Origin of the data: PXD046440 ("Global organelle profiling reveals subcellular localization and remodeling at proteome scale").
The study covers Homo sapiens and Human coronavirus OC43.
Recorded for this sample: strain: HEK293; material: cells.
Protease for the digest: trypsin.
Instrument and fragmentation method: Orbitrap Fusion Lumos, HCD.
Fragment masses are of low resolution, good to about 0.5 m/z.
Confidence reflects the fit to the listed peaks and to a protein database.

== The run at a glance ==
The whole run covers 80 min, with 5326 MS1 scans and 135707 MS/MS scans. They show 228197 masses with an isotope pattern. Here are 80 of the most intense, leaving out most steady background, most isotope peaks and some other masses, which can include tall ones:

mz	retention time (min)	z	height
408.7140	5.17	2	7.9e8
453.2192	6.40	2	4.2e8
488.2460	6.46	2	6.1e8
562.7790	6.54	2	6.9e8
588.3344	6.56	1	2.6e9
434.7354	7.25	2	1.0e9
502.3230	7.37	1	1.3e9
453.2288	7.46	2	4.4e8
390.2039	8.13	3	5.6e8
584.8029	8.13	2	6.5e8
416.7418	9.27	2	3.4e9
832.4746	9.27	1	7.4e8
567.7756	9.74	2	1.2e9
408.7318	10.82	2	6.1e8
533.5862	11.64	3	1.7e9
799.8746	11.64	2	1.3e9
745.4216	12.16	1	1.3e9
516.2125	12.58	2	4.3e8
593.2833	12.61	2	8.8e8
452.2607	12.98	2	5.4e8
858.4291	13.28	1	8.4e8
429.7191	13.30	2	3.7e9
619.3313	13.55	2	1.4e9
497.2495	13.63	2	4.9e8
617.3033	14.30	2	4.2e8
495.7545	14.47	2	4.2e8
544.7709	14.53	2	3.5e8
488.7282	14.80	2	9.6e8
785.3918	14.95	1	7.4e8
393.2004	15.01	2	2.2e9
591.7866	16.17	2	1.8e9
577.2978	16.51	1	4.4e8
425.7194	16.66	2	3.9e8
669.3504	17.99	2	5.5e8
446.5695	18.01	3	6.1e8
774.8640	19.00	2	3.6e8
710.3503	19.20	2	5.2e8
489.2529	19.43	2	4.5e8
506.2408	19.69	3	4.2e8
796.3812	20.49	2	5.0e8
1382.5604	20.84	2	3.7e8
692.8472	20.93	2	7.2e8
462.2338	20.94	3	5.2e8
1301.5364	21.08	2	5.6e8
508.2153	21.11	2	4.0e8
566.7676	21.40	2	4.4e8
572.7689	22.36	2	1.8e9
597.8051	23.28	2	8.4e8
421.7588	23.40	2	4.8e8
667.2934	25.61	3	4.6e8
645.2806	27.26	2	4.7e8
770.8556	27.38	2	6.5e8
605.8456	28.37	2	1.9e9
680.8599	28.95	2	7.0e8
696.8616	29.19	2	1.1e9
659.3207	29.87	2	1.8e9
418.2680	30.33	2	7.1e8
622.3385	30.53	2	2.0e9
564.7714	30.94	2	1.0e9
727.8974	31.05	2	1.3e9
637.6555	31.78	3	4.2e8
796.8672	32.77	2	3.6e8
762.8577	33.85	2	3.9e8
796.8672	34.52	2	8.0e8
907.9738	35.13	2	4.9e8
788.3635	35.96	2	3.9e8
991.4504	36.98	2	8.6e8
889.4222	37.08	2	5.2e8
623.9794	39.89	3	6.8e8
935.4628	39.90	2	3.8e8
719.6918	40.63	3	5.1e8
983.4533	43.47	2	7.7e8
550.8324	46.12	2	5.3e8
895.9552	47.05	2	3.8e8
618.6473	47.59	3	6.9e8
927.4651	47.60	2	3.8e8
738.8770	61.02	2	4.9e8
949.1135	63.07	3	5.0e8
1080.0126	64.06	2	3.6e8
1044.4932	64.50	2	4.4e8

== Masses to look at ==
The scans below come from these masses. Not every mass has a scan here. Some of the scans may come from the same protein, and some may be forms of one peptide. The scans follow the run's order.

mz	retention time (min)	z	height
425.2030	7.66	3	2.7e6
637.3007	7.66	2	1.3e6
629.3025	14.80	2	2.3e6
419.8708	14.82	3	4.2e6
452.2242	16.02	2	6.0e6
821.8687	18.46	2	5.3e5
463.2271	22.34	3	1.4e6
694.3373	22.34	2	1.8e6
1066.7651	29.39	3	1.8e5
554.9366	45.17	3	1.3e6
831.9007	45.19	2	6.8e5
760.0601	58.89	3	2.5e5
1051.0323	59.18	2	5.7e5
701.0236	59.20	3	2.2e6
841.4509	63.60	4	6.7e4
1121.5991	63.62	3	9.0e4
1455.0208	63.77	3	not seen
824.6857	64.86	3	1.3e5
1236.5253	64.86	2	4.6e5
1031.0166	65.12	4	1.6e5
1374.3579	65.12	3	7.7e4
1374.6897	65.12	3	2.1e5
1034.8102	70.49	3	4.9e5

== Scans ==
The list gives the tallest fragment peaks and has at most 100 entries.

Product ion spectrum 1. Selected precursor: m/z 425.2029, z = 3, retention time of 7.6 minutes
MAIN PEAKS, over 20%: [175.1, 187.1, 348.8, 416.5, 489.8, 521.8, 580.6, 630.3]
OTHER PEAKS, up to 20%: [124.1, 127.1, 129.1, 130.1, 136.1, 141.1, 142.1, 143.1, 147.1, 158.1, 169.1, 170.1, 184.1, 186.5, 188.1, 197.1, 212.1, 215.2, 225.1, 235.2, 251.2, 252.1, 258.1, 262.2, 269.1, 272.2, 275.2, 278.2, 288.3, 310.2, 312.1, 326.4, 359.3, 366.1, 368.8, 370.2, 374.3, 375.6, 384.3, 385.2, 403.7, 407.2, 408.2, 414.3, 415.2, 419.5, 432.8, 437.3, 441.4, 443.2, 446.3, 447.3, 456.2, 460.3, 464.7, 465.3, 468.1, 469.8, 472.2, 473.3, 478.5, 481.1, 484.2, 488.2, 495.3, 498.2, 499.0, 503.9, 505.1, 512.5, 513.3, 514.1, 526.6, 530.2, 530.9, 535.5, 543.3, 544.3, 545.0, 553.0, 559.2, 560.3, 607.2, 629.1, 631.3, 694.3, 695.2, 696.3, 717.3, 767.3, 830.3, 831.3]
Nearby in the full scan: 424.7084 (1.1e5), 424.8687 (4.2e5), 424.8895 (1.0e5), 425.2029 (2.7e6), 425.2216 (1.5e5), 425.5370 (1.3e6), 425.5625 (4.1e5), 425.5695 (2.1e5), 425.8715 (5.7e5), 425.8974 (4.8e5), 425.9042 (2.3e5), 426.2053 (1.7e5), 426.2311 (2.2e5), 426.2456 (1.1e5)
Interpretation: DVNNHSM(+15.99)TAIR, probability 99%
From: E3 ubiquitin-protein ligase MYCBP2 (MYCBP2, O75592)
Annotated peaks: 175.1 = y1 | 288.3 = y2 | 359.3 = y3 | 460.3 = y4 | 694.3 = y6 | 416.5 = y7^2+ | 473.3 = y8^2+ | 530.2 = y9^2+ | 215.2 = b2 | 187.1 = a2 | 695.2 = y6 isotope

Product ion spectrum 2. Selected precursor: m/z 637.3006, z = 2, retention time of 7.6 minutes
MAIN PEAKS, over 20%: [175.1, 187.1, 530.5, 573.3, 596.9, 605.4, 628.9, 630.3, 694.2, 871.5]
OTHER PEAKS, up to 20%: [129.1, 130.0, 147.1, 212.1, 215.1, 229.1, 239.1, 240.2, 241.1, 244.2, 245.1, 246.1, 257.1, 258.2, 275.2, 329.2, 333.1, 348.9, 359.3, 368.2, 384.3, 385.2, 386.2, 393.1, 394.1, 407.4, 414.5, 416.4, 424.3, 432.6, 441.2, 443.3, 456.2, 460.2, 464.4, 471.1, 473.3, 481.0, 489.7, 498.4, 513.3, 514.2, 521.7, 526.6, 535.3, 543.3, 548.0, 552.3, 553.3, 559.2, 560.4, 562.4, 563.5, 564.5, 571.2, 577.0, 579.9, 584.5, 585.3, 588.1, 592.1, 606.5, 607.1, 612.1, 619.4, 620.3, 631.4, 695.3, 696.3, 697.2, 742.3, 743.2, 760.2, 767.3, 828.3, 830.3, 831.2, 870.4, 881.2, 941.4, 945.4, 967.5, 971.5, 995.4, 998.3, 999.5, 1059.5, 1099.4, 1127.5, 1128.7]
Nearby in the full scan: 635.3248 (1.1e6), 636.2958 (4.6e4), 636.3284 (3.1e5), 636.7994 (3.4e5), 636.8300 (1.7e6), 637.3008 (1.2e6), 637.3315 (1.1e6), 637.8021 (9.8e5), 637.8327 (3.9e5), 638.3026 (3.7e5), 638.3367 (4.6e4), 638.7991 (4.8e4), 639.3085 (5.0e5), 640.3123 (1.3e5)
The same neutral mass as scan 1, at another charge and at about the same time. Recurring here: that scan's b2, y1, y3, y4, y6, y7^2+, y8^2+ and y9^2+.
Interpretation: DVNNHSM(+15.99)TAIR, probability 98%
From: E3 ubiquitin-protein ligase MYCBP2 (MYCBP2, O75592)
Annotated peaks: 175.1 = y1 | 359.3 = y3 | 460.2 = y4 | 607.1 = y5 | 694.2 = y6 | 831.2 = y7 | 416.4 = y7^2+ | 945.4 = y8 | 473.3 = y8^2+ | 1059.5 = y9 | 530.5 = y9^2+ | 215.1 = b2 | 1099.4 = b10 | 187.1 = a2 | 579.9 = y10^2+ or b5 | 695.3 = y6 isotope

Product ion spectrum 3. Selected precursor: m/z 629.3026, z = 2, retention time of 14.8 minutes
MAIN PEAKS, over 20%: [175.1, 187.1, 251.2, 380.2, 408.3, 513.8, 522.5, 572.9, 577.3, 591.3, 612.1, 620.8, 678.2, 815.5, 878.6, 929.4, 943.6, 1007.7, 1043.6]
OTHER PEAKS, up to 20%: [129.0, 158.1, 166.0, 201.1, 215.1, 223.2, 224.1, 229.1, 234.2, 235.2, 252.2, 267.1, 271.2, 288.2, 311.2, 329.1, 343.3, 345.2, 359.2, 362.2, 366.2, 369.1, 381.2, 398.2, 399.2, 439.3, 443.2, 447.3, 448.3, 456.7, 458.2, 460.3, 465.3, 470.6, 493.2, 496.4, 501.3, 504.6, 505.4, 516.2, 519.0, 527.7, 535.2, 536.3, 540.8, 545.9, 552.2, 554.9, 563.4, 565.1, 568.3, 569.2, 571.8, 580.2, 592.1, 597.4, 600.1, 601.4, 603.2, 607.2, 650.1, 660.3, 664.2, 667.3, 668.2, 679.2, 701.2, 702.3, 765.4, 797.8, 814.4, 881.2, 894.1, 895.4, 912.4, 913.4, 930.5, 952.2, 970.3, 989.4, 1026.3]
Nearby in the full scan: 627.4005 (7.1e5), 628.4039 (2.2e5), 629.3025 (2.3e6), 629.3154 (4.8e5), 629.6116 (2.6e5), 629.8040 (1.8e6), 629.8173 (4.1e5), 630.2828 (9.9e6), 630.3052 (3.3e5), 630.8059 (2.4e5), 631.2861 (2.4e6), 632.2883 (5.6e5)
Compared with scan 2, this peptide measures about 16.00 Da lighter. The peaks in common include scan 2's b2, y1, y3 and y4. Shifted by that mass, divided by the ion's charge: scan 2's y5 to 591.3, y6 to 678.2, y7 to 815.5, y7^2+ to 408.3, y8 to 929.4.
Interpretation: DVNNHSMTAIR, probability 99%
From: E3 ubiquitin-protein ligase MYCBP2 (MYCBP2, O75592)
Annotated peaks: 175.1 = y1 | 288.2 = y2 | 359.2 = y3 | 460.3 = y4 | 591.3 = y5 | 678.2 = y6 | 815.5 = y7 | 408.3 = y7^2+ | 929.4 = y8 | 465.3 = y8^2+ | 1043.6 = y9 | 522.5 = y9^2+ | 571.8 = y10^2+ | 215.1 = b2 | 329.1 = b3 | 580.2 = b5 | 667.3 = b6 | 970.3 = b9 | 158.1 = y1-17 | 271.2 = y2-17 | 660.3 = y6-18 | 912.4 = y8-17 | 311.2 = b3-18 | 187.1 = a2 | 552.2 = a5 | 592.1 = y5 isotope | 668.2 = b6 isotope | 679.2 = y6 isotope | 930.5 = y8 isotope

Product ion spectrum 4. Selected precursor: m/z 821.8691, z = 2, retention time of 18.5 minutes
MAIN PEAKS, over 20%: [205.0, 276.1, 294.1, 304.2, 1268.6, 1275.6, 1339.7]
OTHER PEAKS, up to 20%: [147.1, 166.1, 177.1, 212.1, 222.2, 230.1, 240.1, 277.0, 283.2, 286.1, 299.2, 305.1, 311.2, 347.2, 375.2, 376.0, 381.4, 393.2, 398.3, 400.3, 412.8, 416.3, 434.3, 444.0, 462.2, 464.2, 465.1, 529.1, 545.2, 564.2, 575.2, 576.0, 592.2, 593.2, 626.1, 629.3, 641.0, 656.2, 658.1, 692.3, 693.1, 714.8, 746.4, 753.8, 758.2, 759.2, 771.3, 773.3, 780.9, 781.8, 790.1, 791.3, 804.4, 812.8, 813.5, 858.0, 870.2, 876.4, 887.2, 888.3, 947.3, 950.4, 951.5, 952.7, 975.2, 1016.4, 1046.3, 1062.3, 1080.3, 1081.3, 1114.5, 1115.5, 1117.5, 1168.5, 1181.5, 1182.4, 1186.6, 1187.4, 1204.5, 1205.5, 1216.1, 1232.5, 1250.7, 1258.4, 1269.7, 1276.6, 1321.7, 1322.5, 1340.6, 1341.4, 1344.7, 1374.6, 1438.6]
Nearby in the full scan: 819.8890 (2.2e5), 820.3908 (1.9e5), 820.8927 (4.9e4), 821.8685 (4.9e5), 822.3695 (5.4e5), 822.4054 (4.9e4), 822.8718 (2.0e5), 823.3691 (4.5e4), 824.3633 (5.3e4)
Interpretation: M(+15.99)GVASTEEETQAVM(+15.99)K, probability 99%
From: E3 ubiquitin-protein ligase MYCBP2 (MYCBP2, O75592)
Annotated peaks: 147.1 = y1 | 294.1 = y2 | 393.2 = y3 | 464.2 = y4 | 592.2 = y5 | 693.1 = y6 | 951.5 = y8 | 1080.3 = y9 | 1181.5 = y10 | 1268.6 = y11 | 1339.7 = y12 | 1438.6 = y13 | 205.0 = b2 | 304.2 = b3 | 375.2 = b4 | 462.2 = b5 | 692.3 = b7 | 950.4 = b9 | 1322.5 = y12-17 | 286.1 = b3-18 | 444.0 = b5-18 | 545.2 = b6-18 | 1232.5 = b12-18 | 177.1 = a2 | 276.1 = a3 | 347.2 = a4 | 434.3 = a5 | 812.8 = precursor-18^2+ | 376.0 = b4 isotope | 465.1 = y4 isotope | 952.7 = y8 isotope | 1081.3 = y9 isotope | 1182.4 = y10 isotope | 1269.7 = y11 isotope | 1340.6 = y12 isotope

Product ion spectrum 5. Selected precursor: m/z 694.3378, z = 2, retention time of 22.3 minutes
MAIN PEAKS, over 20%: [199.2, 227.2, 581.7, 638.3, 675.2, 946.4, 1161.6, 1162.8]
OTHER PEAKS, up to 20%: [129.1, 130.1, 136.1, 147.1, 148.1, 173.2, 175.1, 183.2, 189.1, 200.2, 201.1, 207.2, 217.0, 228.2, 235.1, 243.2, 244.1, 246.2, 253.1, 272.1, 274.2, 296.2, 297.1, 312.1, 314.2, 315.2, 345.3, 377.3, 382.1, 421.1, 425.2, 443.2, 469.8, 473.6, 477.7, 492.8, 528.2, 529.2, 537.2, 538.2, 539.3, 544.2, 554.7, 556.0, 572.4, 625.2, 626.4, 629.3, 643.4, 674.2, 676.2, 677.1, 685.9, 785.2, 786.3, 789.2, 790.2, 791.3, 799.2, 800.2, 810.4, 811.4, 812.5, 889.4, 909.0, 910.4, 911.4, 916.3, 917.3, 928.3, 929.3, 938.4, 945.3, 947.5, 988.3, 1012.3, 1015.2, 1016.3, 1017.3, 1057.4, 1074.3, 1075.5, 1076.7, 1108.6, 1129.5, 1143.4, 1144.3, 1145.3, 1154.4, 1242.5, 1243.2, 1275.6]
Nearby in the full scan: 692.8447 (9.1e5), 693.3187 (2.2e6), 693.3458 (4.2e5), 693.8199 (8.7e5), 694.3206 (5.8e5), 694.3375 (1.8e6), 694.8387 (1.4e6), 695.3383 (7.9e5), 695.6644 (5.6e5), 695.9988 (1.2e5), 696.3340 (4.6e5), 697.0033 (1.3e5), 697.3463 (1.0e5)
Interpretation: ILSEGVDHC(+57.02)MVK, probability 99%
From: E3 ubiquitin-protein ligase MYCBP2 (MYCBP2, O75592)
Annotated peaks: 147.1 = y1 | 246.2 = y2 | 377.3 = y3 | 537.2 = y4 | 674.2 = y5 | 789.2 = y6 | 945.3 = y8 | 473.6 = y8^2+ | 1074.3 = y9 | 538.2 = y9^2+ | 1161.6 = y10 | 581.7 = y10^2+ | 227.2 = b2 | 314.2 = b3 | 443.2 = b4 | 129.1 = y1-18 | 928.3 = y8-17 | 1057.4 = y9-17 | 1143.4 = y10-18 | 1144.3 = y10-17 | 296.2 = b3-18 | 425.2 = b4-18 | 199.2 = a2 | 929.3 = y8-17 isotope | 1145.3 = y10-17 isotope

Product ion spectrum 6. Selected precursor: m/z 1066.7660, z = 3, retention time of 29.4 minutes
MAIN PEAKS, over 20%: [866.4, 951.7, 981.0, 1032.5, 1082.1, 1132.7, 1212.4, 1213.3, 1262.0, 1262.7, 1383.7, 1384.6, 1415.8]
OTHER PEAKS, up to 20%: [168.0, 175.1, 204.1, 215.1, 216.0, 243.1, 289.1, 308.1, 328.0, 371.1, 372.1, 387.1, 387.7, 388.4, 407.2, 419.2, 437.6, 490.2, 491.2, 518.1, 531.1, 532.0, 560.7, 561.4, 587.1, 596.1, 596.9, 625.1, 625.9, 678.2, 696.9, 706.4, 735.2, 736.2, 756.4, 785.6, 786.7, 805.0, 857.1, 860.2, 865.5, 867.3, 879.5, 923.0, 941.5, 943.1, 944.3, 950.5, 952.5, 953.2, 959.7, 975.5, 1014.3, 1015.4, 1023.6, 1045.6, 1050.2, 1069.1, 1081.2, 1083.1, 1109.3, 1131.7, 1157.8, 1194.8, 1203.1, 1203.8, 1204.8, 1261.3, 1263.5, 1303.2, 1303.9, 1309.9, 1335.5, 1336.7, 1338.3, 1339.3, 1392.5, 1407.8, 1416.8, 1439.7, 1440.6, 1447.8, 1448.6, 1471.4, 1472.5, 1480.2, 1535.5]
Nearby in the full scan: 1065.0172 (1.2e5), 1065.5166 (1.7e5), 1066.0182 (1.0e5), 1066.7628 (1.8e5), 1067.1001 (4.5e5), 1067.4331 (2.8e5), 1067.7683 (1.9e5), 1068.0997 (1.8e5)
Interpretation: LEQC(+57.02)M(+15.99)VC(+57.02)TVC(+57.02)GDC(+57.02)TGYGASC(+57.02)VSSGRPDR, probability 99%
From: E3 ubiquitin-protein ligase MYCBP2 (MYCBP2, O75592)
Annotated peaks: 175.1 = y1 | 387.1 = y3 | 387.7 = y7^2+ | 560.7 = y10^2+ | 625.1 = y12^2+ | 735.2 = y14^2+ | 785.6 = y15^2+ | 865.5 = y16^2+ | 923.0 = y17^2+ | 951.7 = y18^2+ | 1081.2 = y20^2+ | 1131.7 = y21^2+ | 1261.3 = y23^2+ | 243.1 = b2 | 371.1 = b3 | 531.1 = b4 | 678.2 = b5 | 756.4 = y7-18 | 1015.4 = y9-18 | 215.1 = a2 | 372.1 = b3 isotope

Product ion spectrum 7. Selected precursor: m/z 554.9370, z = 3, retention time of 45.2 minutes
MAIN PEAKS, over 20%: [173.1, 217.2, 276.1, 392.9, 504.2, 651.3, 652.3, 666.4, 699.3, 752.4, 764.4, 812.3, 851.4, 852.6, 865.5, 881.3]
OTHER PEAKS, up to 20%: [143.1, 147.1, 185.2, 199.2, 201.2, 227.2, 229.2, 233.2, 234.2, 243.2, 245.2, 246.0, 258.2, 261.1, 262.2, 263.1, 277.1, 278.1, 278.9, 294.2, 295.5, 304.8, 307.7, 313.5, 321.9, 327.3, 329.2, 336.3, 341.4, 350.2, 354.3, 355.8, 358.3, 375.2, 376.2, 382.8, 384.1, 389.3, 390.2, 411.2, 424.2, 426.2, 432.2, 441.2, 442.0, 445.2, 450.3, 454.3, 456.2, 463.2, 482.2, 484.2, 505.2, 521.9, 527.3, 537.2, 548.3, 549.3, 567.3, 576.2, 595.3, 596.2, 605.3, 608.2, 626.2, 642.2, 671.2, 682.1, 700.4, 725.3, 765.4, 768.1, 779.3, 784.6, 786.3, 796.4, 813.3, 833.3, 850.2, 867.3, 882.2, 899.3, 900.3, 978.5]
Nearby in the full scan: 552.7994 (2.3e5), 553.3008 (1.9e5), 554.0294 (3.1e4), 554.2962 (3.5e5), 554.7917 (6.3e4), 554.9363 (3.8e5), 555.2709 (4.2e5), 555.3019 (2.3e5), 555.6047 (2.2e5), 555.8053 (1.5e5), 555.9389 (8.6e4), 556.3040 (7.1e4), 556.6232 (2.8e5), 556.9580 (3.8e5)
Interpretation: C(+57.02)LHAC(+57.02)GISLFDLEK, probability 99%
From: E3 ubiquitin-protein ligase MYCBP2 (MYCBP2, O75592)
Annotated peaks: 147.1 = y1 | 276.1 = y2 | 389.3 = y3 | 504.2 = y4 | 651.3 = y5 | 764.4 = y6 | 851.4 = y7 | 426.2 = y7^2+ | 752.4 = y13^2+ | 411.2 = b3 | 482.2 = b4 | 642.2 = b5 | 699.3 = b6 | 350.2 = b6^2+ | 812.3 = b7 | 899.3 = b8 | 450.3 = b8^2+ | 505.2 = y4 isotope | 652.3 = y5 isotope | 700.4 = b6 isotope | 765.4 = y6 isotope | 813.3 = b7 isotope | 900.3 = b8 isotope

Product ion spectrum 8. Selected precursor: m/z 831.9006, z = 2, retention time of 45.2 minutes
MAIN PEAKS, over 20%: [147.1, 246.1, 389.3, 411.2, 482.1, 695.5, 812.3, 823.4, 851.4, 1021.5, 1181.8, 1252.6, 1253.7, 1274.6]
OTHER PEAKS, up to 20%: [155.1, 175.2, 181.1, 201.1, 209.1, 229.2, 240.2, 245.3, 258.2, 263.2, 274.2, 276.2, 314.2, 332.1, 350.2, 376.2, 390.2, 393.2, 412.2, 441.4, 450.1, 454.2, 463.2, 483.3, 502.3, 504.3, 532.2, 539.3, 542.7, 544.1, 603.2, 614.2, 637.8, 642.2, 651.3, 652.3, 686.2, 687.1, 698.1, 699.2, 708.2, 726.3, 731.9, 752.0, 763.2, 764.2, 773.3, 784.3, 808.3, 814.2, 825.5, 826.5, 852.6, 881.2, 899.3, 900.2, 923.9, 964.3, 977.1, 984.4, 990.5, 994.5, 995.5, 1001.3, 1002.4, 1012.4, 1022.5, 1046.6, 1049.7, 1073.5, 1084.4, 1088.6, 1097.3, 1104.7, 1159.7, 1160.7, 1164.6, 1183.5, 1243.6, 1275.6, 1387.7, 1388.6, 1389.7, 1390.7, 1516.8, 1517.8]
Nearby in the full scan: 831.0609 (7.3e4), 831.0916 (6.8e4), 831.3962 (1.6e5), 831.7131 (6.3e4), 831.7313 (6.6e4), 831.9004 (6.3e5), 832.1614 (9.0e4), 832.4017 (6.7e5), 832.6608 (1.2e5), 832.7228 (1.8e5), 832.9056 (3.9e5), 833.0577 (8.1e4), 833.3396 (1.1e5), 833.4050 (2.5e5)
Same neutral mass as scan 7, in a different charge state and at about the same time. Shared peaks include that scan's b8, y1, y2, y3, y4, y5, y7 and y13^2+.
Interpretation: C(+57.02)LHAC(+57.02)GISLFDLEK, probability 99%
From: E3 ubiquitin-protein ligase MYCBP2 (MYCBP2, O75592)
Annotated peaks: 147.1 = y1 | 276.2 = y2 | 389.3 = y3 | 504.3 = y4 | 651.3 = y5 | 851.4 = y7 | 1021.5 = y9 | 1181.8 = y10 | 1252.6 = y11 | 1389.7 = y12 | 695.5 = y12^2+ | 752.0 = y13^2+ | 274.2 = b2 | 411.2 = b3 | 482.1 = b4 | 642.2 = b5 | 699.2 = b6 | 812.3 = b7 | 899.3 = b8 | 1012.4 = b9 | 1159.7 = b10 | 1274.6 = b11 | 1387.7 = b12 | 1516.8 = b13 | 258.2 = y2-18 | 1164.6 = y10-17 | 393.2 = b3-18 | 994.5 = b9-18 | 246.1 = a2 | 454.2 = a4 | 614.2 = a5 | 784.3 = a7 | 823.4 = precursor-18^2+ | 390.2 = y3 isotope | 412.2 = b3 isotope | 483.3 = b4 isotope | 652.3 = y5 isotope | 900.2 = b8 isotope | 995.5 = b9-18 isotope | 1022.5 = y9 isotope | 1160.7 = b10 isotope | 1253.7 = y11 isotope | 1275.6 = b11 isotope | 1388.6 = b12 isotope | 1390.7 = y12 isotope | 1517.8 = b13 isotope

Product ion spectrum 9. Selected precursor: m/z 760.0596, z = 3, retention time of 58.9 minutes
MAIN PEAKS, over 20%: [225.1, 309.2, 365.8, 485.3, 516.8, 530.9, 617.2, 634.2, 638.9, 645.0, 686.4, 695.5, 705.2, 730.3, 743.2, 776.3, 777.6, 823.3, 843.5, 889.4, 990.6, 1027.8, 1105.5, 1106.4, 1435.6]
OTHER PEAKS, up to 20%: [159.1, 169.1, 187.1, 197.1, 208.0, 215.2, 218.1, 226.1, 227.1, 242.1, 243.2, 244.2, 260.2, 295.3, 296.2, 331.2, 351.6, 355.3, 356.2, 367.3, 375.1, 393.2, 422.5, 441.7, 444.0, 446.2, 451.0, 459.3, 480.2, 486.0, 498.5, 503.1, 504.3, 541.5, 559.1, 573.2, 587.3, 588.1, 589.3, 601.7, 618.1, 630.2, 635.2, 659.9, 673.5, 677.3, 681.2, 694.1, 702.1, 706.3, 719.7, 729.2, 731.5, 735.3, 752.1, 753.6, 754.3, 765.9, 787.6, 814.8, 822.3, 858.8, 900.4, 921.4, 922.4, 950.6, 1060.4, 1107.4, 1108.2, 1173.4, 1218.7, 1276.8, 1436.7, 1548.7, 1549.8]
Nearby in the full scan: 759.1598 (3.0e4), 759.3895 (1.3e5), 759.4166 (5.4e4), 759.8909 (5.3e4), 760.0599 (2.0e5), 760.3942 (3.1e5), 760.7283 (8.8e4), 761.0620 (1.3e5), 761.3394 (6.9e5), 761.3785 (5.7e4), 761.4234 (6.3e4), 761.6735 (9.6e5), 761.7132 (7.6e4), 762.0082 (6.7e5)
Interpretation: SHAALHILGC(+57.02)LDTLAAMQDLK, probability 99%
From: E3 ubiquitin-protein ligase MYCBP2 (MYCBP2, O75592)
Annotated peaks: 260.2 = y2 | 375.1 = y3 | 503.1 = y4 | 634.2 = y5 | 705.2 = y6 | 776.3 = y7 | 889.4 = y8 | 990.6 = y9 | 1105.5 = y10 | 1218.7 = y11 | 1435.6 = y13 | 1548.7 = y14 | 1027.8 = y19^2+ | 225.1 = b2 | 296.2 = b3 | 367.3 = b4 | 480.2 = b5 | 617.2 = b6 | 309.2 = b6^2+ | 730.3 = b7 | 365.8 = b7^2+ | 843.5 = b8 | 422.5 = b8^2+ | 900.4 = b9 | 451.0 = b9^2+ | 1060.4 = b10 | 530.9 = b10^2+ | 1173.4 = b11 | 587.3 = b11^2+ | 645.0 = b12^2+ | 695.5 = b13^2+ | 752.1 = b14^2+ | 787.6 = b15^2+ | 242.1 = y2-18 | 485.3 = y4-18 | 686.4 = b13-18^2+ | 197.1 = a2 | 702.1 = a7 | 754.3 = precursor-18^3+ | 618.1 = b6 isotope | 635.2 = y5 isotope | 706.3 = y6 isotope | 1106.4 = y10 isotope | 1436.7 = y13 isotope | 1549.8 = y14 isotope

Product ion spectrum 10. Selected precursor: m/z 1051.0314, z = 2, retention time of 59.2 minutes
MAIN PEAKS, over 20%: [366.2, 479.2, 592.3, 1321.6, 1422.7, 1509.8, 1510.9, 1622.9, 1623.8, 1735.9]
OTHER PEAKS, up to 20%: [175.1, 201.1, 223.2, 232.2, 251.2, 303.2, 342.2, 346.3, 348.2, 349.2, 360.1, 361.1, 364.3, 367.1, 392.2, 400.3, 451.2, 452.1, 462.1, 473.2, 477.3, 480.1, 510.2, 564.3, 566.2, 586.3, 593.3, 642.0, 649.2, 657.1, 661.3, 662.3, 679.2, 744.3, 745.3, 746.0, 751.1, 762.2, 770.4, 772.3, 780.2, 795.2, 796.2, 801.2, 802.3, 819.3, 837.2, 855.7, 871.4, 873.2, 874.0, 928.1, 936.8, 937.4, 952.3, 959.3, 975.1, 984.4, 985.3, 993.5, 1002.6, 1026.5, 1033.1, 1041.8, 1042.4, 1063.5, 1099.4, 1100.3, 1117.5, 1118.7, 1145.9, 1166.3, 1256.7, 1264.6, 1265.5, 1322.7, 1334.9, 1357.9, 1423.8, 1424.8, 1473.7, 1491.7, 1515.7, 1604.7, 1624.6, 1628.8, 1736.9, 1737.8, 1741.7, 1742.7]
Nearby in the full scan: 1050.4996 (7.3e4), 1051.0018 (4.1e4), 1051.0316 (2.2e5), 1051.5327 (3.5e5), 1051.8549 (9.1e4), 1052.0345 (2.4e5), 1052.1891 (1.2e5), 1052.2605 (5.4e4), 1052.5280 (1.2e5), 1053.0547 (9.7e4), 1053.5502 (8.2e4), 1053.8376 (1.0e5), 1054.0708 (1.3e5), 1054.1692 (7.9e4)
Interpretation: DLHIISTGFDEESAILGAGR, probability 99%
From: E3 ubiquitin-protein ligase MYCBP2 (MYCBP2, O75592)
Annotated peaks: 175.1 = y1 | 232.2 = y2 | 303.2 = y3 | 360.1 = y4 | 473.2 = y5 | 586.3 = y6 | 744.3 = y8 | 1002.6 = y10 | 1117.5 = y11 | 1264.6 = y12 | 1321.6 = y13 | 1422.7 = y14 | 1509.8 = y15 | 1622.9 = y16 | 1735.9 = y17 | 937.4 = y18^2+ | 993.5 = y19^2+ | 366.2 = b3 | 479.2 = b4 | 592.3 = b5 | 1515.7 = b14 | 1628.8 = b15 | 1491.7 = y15-18 | 348.2 = b3-18 | 201.1 = a2 | 451.2 = a4 | 564.3 = a5 | 361.1 = y4 isotope | 367.1 = b3 isotope | 480.1 = b4 isotope | 593.3 = b5 isotope | 745.3 = y8 isotope | 1118.7 = y11 isotope | 1265.5 = y12 isotope | 1322.7 = y13 isotope | 1423.8 = y14 isotope | 1510.9 = y15 isotope | 1623.8 = y16 isotope | 1736.9 = y17 isotope

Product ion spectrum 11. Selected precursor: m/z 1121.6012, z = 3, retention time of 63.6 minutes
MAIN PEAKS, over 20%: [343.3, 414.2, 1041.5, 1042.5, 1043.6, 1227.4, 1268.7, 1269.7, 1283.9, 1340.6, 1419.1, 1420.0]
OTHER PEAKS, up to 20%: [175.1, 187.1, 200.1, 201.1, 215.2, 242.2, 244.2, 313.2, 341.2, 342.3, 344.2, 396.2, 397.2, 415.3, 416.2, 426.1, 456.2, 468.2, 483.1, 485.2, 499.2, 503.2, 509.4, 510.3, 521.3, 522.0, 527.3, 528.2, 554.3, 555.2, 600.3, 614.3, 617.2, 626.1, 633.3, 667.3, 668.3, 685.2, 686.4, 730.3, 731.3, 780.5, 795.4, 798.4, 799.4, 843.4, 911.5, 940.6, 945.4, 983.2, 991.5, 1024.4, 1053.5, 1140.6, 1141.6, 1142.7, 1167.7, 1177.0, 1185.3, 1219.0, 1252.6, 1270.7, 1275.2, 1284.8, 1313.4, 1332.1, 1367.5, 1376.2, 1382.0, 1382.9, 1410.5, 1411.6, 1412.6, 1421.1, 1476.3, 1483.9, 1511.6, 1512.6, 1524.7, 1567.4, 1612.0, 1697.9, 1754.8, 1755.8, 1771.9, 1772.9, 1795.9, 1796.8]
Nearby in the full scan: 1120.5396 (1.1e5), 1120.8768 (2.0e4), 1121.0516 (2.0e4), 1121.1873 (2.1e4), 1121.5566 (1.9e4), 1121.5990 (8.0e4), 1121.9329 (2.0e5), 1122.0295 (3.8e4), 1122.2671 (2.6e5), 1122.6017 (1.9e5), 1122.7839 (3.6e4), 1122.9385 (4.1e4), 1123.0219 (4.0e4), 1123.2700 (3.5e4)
Interpretation: TLQAISAILTNNGSHAC(+57.02)QTIQVPTILNSLQR, probability 99%
From: E3 ubiquitin-protein ligase MYCBP2 (MYCBP2, O75592)
Annotated peaks: 175.1 = y1 | 503.2 = y4 | 617.2 = y5 | 730.3 = y6 | 843.4 = y7 | 1041.5 = y9 | 521.3 = y9^2+ | 1140.6 = y10 | 1268.7 = y11 | 1419.1 = y26^2+ | 215.2 = b2 | 414.2 = b4 | 527.3 = b5 | 614.3 = b6 | 685.2 = b7 | 798.4 = b8 | 911.5 = b9 | 991.5 = b19^2+ | 485.2 = y4-18 | 600.3 = y5-17 | 396.2 = b4-18 | 667.3 = b7-18 | 780.5 = b8-18 | 187.1 = a2 | 499.2 = a5 | 1269.7 = a13 | 343.3 = b3 or b7^2+ | 415.3 = b4 isotope | 528.2 = b5 isotope | 731.3 = y6 isotope

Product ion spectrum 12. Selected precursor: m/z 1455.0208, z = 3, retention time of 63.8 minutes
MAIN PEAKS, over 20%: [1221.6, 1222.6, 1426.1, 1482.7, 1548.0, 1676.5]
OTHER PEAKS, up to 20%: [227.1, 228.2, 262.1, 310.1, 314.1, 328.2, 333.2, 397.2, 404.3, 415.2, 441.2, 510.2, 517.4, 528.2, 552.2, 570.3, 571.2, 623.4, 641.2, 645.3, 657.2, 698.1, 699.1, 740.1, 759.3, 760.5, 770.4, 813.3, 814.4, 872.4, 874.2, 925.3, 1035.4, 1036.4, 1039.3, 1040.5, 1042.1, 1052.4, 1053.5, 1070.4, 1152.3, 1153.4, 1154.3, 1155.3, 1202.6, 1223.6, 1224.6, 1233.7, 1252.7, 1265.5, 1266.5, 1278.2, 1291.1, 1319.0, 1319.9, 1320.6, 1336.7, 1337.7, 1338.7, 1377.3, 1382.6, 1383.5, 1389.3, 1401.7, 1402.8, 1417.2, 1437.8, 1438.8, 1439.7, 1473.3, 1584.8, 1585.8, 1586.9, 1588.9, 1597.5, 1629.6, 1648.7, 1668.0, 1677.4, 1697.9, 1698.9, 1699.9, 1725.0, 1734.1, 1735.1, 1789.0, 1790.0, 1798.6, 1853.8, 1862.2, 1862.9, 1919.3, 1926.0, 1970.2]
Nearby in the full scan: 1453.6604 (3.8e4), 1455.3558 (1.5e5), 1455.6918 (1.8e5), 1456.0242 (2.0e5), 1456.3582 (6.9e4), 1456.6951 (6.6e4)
Interpretation: ISPETLEQDGTVMLPDC(+57.02)HTEGQNILFTDGEYINQIAASR, probability 99%
From: E3 ubiquitin-protein ligase MYCBP2 (MYCBP2, O75592)
Annotated peaks: 262.1 = y2 | 333.2 = y3 | 404.3 = y4 | 517.4 = y5 | 645.3 = y6 | 759.3 = y7 | 872.4 = y8 | 1035.4 = y9 | 1221.6 = y11 | 1336.7 = y12 | 1437.8 = y13 | 1584.8 = y14 | 1697.9 = y15 | 1319.0 = y23^2+ | 528.2 = b5 | 641.2 = b6 | 770.4 = b7 | 1070.4 = b10 | 1401.7 = b13 | 510.2 = b5-18 | 623.4 = b6-18 | 1698.9 = a16 | 760.5 = y7 isotope | 1222.6 = y11 isotope | 1402.8 = b13 isotope | 1438.8 = y13 isotope | 1585.8 = y14 isotope

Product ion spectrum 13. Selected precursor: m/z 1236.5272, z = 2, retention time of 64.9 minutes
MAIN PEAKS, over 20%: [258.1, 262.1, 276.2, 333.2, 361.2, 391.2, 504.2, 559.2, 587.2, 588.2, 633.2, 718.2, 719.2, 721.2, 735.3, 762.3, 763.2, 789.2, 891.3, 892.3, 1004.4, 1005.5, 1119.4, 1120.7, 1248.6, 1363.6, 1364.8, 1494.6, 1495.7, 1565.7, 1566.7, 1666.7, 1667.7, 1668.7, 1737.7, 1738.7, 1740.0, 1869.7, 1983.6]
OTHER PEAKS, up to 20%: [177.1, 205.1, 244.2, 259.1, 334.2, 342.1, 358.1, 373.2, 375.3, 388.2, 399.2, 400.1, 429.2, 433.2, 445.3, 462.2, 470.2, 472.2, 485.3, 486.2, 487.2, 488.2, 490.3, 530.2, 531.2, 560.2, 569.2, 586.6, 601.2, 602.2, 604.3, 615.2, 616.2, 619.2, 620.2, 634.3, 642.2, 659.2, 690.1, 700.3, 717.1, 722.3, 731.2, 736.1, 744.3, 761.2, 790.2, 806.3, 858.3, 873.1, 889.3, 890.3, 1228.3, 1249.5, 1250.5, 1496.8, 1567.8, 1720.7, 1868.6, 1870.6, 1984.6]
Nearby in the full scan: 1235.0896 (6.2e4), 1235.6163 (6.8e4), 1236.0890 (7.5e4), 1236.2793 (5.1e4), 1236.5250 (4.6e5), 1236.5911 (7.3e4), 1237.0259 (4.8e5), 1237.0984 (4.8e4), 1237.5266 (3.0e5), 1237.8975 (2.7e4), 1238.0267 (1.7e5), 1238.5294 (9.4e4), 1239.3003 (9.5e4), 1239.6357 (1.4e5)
Interpretation: GFGVENMATAMDEDLEEELDEK, probability 99%
From: E3 ubiquitin-protein ligase MYCBP2 (MYCBP2, O75592)
Annotated peaks: 276.2 = y2 | 391.2 = y3 | 504.2 = y4 | 633.2 = y5 | 762.3 = y6 | 891.3 = y7 | 1004.4 = y8 | 1119.4 = y9 | 1248.6 = y10 | 1363.6 = y11 | 1494.6 = y12 | 1565.7 = y13 | 1666.7 = y14 | 1737.7 = y15 | 205.1 = b2 | 262.1 = b3 | 361.2 = b4 | 490.3 = b5 | 604.3 = b6 | 735.3 = b7 | 806.3 = b8 | 258.1 = y2-18 | 373.2 = y3-18 | 616.2 = y5-17 | 1720.7 = y15-17 | 244.2 = b3-18 | 472.2 = b5-18 | 587.2 = b6-17 | 718.2 = b7-17 | 889.3 = b9-18 | 890.3 = b9-17 | 177.1 = a2 | 333.2 = a4 | 462.2 = a5 | 634.3 = y5 isotope | 736.1 = b7 isotope | 763.2 = y6 isotope | 1249.5 = y10 isotope

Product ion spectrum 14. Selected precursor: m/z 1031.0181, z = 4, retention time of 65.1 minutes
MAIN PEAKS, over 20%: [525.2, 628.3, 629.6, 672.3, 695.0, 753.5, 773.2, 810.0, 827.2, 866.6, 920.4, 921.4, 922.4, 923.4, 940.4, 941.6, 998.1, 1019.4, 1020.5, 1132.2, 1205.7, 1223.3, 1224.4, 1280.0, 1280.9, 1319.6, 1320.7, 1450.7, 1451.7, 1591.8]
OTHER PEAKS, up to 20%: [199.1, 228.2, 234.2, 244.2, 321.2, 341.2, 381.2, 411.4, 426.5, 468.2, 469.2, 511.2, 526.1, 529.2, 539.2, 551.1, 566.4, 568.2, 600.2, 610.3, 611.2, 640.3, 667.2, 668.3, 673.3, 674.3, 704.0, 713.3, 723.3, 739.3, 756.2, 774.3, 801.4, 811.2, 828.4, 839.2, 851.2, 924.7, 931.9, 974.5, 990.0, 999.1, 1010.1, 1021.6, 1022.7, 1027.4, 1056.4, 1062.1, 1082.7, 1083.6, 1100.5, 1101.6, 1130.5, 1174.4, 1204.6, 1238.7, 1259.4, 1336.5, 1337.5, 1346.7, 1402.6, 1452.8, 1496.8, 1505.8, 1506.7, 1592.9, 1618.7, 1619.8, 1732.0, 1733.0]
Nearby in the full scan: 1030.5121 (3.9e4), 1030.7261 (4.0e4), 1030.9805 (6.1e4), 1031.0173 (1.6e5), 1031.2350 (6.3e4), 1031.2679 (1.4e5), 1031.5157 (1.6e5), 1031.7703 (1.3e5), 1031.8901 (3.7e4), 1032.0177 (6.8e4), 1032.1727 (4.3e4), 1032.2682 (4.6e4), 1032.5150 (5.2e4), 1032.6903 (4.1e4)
Interpretation: GC(+57.02)PTLVQALPGPSTQVTAGSNHTAVLLMDGQVFTFGSFSK, probability 99%
From: E3 ubiquitin-protein ligase MYCBP2 (MYCBP2, O75592)
Annotated peaks: 234.2 = y2 | 381.2 = y3 | 468.2 = y4 | 525.2 = y5 | 672.3 = y6 | 773.2 = y7 | 920.4 = y8 | 1019.4 = y9 | 1204.6 = y11 | 1319.6 = y12 | 1450.7 = y13 | 974.5 = y18^2+ | 1100.5 = y20^2+ | 529.2 = b5 | 628.3 = b6 | 940.4 = b9 | 1223.3 = b25^2+ | 1130.5 = y10-17 | 739.3 = b7-17 | 1010.1 = b21-18^2+ or y29^3+ | 526.1 = y5 isotope | 673.3 = y6 isotope | 774.3 = y7 isotope | 921.4 = y8 isotope | 941.6 = b9 isotope | 1020.5 = y9 isotope | 1320.7 = y12 isotope | 1451.7 = y13 isotope

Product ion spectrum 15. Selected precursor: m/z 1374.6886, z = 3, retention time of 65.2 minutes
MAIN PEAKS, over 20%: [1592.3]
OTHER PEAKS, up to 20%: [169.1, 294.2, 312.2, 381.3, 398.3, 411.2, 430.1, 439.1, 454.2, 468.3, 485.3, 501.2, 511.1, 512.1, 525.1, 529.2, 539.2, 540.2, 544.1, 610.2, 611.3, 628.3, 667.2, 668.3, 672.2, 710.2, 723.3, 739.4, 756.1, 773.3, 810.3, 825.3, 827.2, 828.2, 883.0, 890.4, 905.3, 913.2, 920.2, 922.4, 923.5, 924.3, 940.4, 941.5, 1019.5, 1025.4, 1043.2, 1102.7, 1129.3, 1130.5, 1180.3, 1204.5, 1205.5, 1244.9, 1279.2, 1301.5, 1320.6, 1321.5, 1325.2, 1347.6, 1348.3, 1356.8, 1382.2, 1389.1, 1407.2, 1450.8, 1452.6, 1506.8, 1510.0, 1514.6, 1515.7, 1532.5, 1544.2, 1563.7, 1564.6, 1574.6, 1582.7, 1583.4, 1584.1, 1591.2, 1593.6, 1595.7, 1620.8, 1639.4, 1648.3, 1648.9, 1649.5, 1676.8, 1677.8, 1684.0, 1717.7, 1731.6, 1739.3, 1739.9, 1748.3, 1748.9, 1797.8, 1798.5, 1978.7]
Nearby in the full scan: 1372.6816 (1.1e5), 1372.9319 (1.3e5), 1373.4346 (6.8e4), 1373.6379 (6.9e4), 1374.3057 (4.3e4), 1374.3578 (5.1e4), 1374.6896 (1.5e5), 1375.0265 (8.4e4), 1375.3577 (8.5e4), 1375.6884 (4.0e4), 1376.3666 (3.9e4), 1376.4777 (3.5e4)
Interpretation: GC(+57.02)PTLVQALPGPSTQVTAGSNHTAVLLMDGQVFTFGSFSK picked at isotope +1, probability 85%; or another sequence or form, probability 15%
From: E3 ubiquitin-protein ligase MYCBP2 (MYCBP2, O75592)
Annotated peaks: 468.3 = y4 | 525.1 = y5 | 672.2 = y6 | 773.3 = y7 | 920.2 = y8 | 1204.5 = y11 | 1563.7 = y14 | 1676.8 = y15 | 1591.2 = y31^2+ | 529.2 = b5 | 628.3 = b6 | 827.2 = b8 | 940.4 = b9 | 1301.5 = y12-18 | 511.1 = b5-18 | 610.2 = b6-18 | 810.3 = b8-17 | 922.4 = b9-18 | 1592.3 = b32-18^2+ | 611.3 = b6-18 isotope | 828.2 = b8 isotope | 941.5 = b9 isotope | 1564.6 = y14 isotope | 1677.8 = y15 isotope

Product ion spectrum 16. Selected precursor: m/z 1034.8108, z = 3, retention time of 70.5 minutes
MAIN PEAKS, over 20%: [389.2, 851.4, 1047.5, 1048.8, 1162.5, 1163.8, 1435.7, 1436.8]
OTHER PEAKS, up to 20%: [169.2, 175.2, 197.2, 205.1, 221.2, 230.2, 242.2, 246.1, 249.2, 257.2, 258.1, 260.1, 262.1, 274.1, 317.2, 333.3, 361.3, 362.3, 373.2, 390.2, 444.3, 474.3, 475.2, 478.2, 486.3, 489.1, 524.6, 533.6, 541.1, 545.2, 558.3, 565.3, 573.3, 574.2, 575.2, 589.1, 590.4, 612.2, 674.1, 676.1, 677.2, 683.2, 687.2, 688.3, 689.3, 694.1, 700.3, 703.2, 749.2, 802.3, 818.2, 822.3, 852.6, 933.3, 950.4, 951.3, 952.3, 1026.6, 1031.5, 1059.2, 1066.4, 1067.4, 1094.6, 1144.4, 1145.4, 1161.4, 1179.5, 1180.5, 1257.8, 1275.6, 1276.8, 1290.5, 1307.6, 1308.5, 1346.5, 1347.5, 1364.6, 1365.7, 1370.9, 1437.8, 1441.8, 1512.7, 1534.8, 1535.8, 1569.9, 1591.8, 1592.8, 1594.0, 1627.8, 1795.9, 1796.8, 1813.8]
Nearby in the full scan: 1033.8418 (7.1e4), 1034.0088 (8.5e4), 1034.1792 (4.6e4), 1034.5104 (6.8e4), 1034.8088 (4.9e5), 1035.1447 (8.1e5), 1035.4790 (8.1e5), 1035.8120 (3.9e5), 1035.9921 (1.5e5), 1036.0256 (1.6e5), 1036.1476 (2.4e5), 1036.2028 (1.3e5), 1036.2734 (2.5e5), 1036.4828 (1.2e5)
Interpretation: TFNDSEQEDLQGFGVC(+57.02)LDPVYDVIWR, probability 99%
From: E3 ubiquitin-protein ligase MYCBP2 (MYCBP2, O75592)
Annotated peaks: 175.2 = y1 | 361.3 = y2 | 474.3 = y3 | 573.3 = y4 | 688.3 = y5 | 851.4 = y6 | 1047.5 = y8 | 1162.5 = y9 | 1275.6 = y10 | 1435.7 = y11 | 1534.8 = y12 | 1591.8 = y13 | 1795.9 = y15 | 1370.9 = y23^2+ | 249.2 = b2 | 478.2 = b4 | 565.3 = b5 | 822.3 = b7 | 951.3 = b8 | 1066.4 = b9 | 1179.5 = b10 | 1307.6 = b11 | 1364.6 = b12 | 1161.4 = b10-18 | 1290.5 = b11-17 | 1346.5 = b12-18 | 1347.5 = b12-17 | 221.2 = a2 | 362.3 = y2 isotope | 689.3 = y5 isotope | 952.3 = b8 isotope | 1067.4 = b9 isotope | 1180.5 = b10 isotope | 1308.5 = b11 isotope | 1436.8 = y11 isotope | 1535.8 = y12 isotope | 1796.8 = y15 isotope

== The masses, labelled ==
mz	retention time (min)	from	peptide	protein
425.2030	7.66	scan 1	DVNNHSM(+15.99)TAIR	MYCBP2
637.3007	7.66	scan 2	DVNNHSM(+15.99)TAIR	MYCBP2
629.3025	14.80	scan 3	DVNNHSMTAIR	MYCBP2
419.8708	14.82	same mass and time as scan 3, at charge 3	DVNNHSMTAIR	MYCBP2
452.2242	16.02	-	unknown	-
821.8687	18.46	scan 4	M(+15.99)GVASTEEETQAVM(+15.99)K	MYCBP2
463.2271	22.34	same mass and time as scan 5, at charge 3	ILSEGVDHC(+57.02)MVK	MYCBP2
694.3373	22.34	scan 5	ILSEGVDHC(+57.02)MVK	MYCBP2
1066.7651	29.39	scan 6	LEQC(+57.02)M(+15.99)VC(+57.02)TVC(+57.02)GDC(+57.02)TGYGASC(+57.02)VSSGRPDR	MYCBP2
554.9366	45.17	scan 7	C(+57.02)LHAC(+57.02)GISLFDLEK	MYCBP2
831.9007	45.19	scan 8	C(+57.02)LHAC(+57.02)GISLFDLEK	MYCBP2
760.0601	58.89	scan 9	SHAALHILGC(+57.02)LDTLAAMQDLK	MYCBP2
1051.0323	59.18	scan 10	DLHIISTGFDEESAILGAGR	MYCBP2
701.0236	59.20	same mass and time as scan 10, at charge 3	DLHIISTGFDEESAILGAGR	MYCBP2
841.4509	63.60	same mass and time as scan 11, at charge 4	TLQAISAILTNNGSHAC(+57.02)QTIQVPTILNSLQR	MYCBP2
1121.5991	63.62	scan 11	TLQAISAILTNNGSHAC(+57.02)QTIQVPTILNSLQR	MYCBP2
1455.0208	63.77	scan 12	ISPETLEQDGTVMLPDC(+57.02)HTEGQNILFTDGEYINQIAASR	MYCBP2
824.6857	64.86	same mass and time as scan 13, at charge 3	GFGVENMATAMDEDLEEELDEK	MYCBP2
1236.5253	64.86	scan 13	GFGVENMATAMDEDLEEELDEK	MYCBP2
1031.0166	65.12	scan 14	GC(+57.02)PTLVQALPGPSTQVTAGSNHTAVLLMDGQVFTFGSFSK	MYCBP2
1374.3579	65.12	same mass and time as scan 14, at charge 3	GC(+57.02)PTLVQALPGPSTQVTAGSNHTAVLLMDGQVFTFGSFSK	MYCBP2
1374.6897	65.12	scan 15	GC(+57.02)PTLVQALPGPSTQVTAGSNHTAVLLMDGQVFTFGSFSK picked at isotope +1	MYCBP2
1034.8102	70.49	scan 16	TFNDSEQEDLQGFGVC(+57.02)LDPVYDVIWR	MYCBP2

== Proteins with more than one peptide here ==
- Scans 1, 2, 3, 4, 5, 6, 7, 8, 9, 10, 11, 12, 13, 14, 15 and 16: 12 peptides of E3 ubiquitin-protein ligase MYCBP2 (MYCBP2, O75592). These scans cover residues 295-325, 427-476, 505-538, 726-747, 763-790, 981-1020, 1114-1139, 1189-1224 and 1508-1519 of its 4678 residues.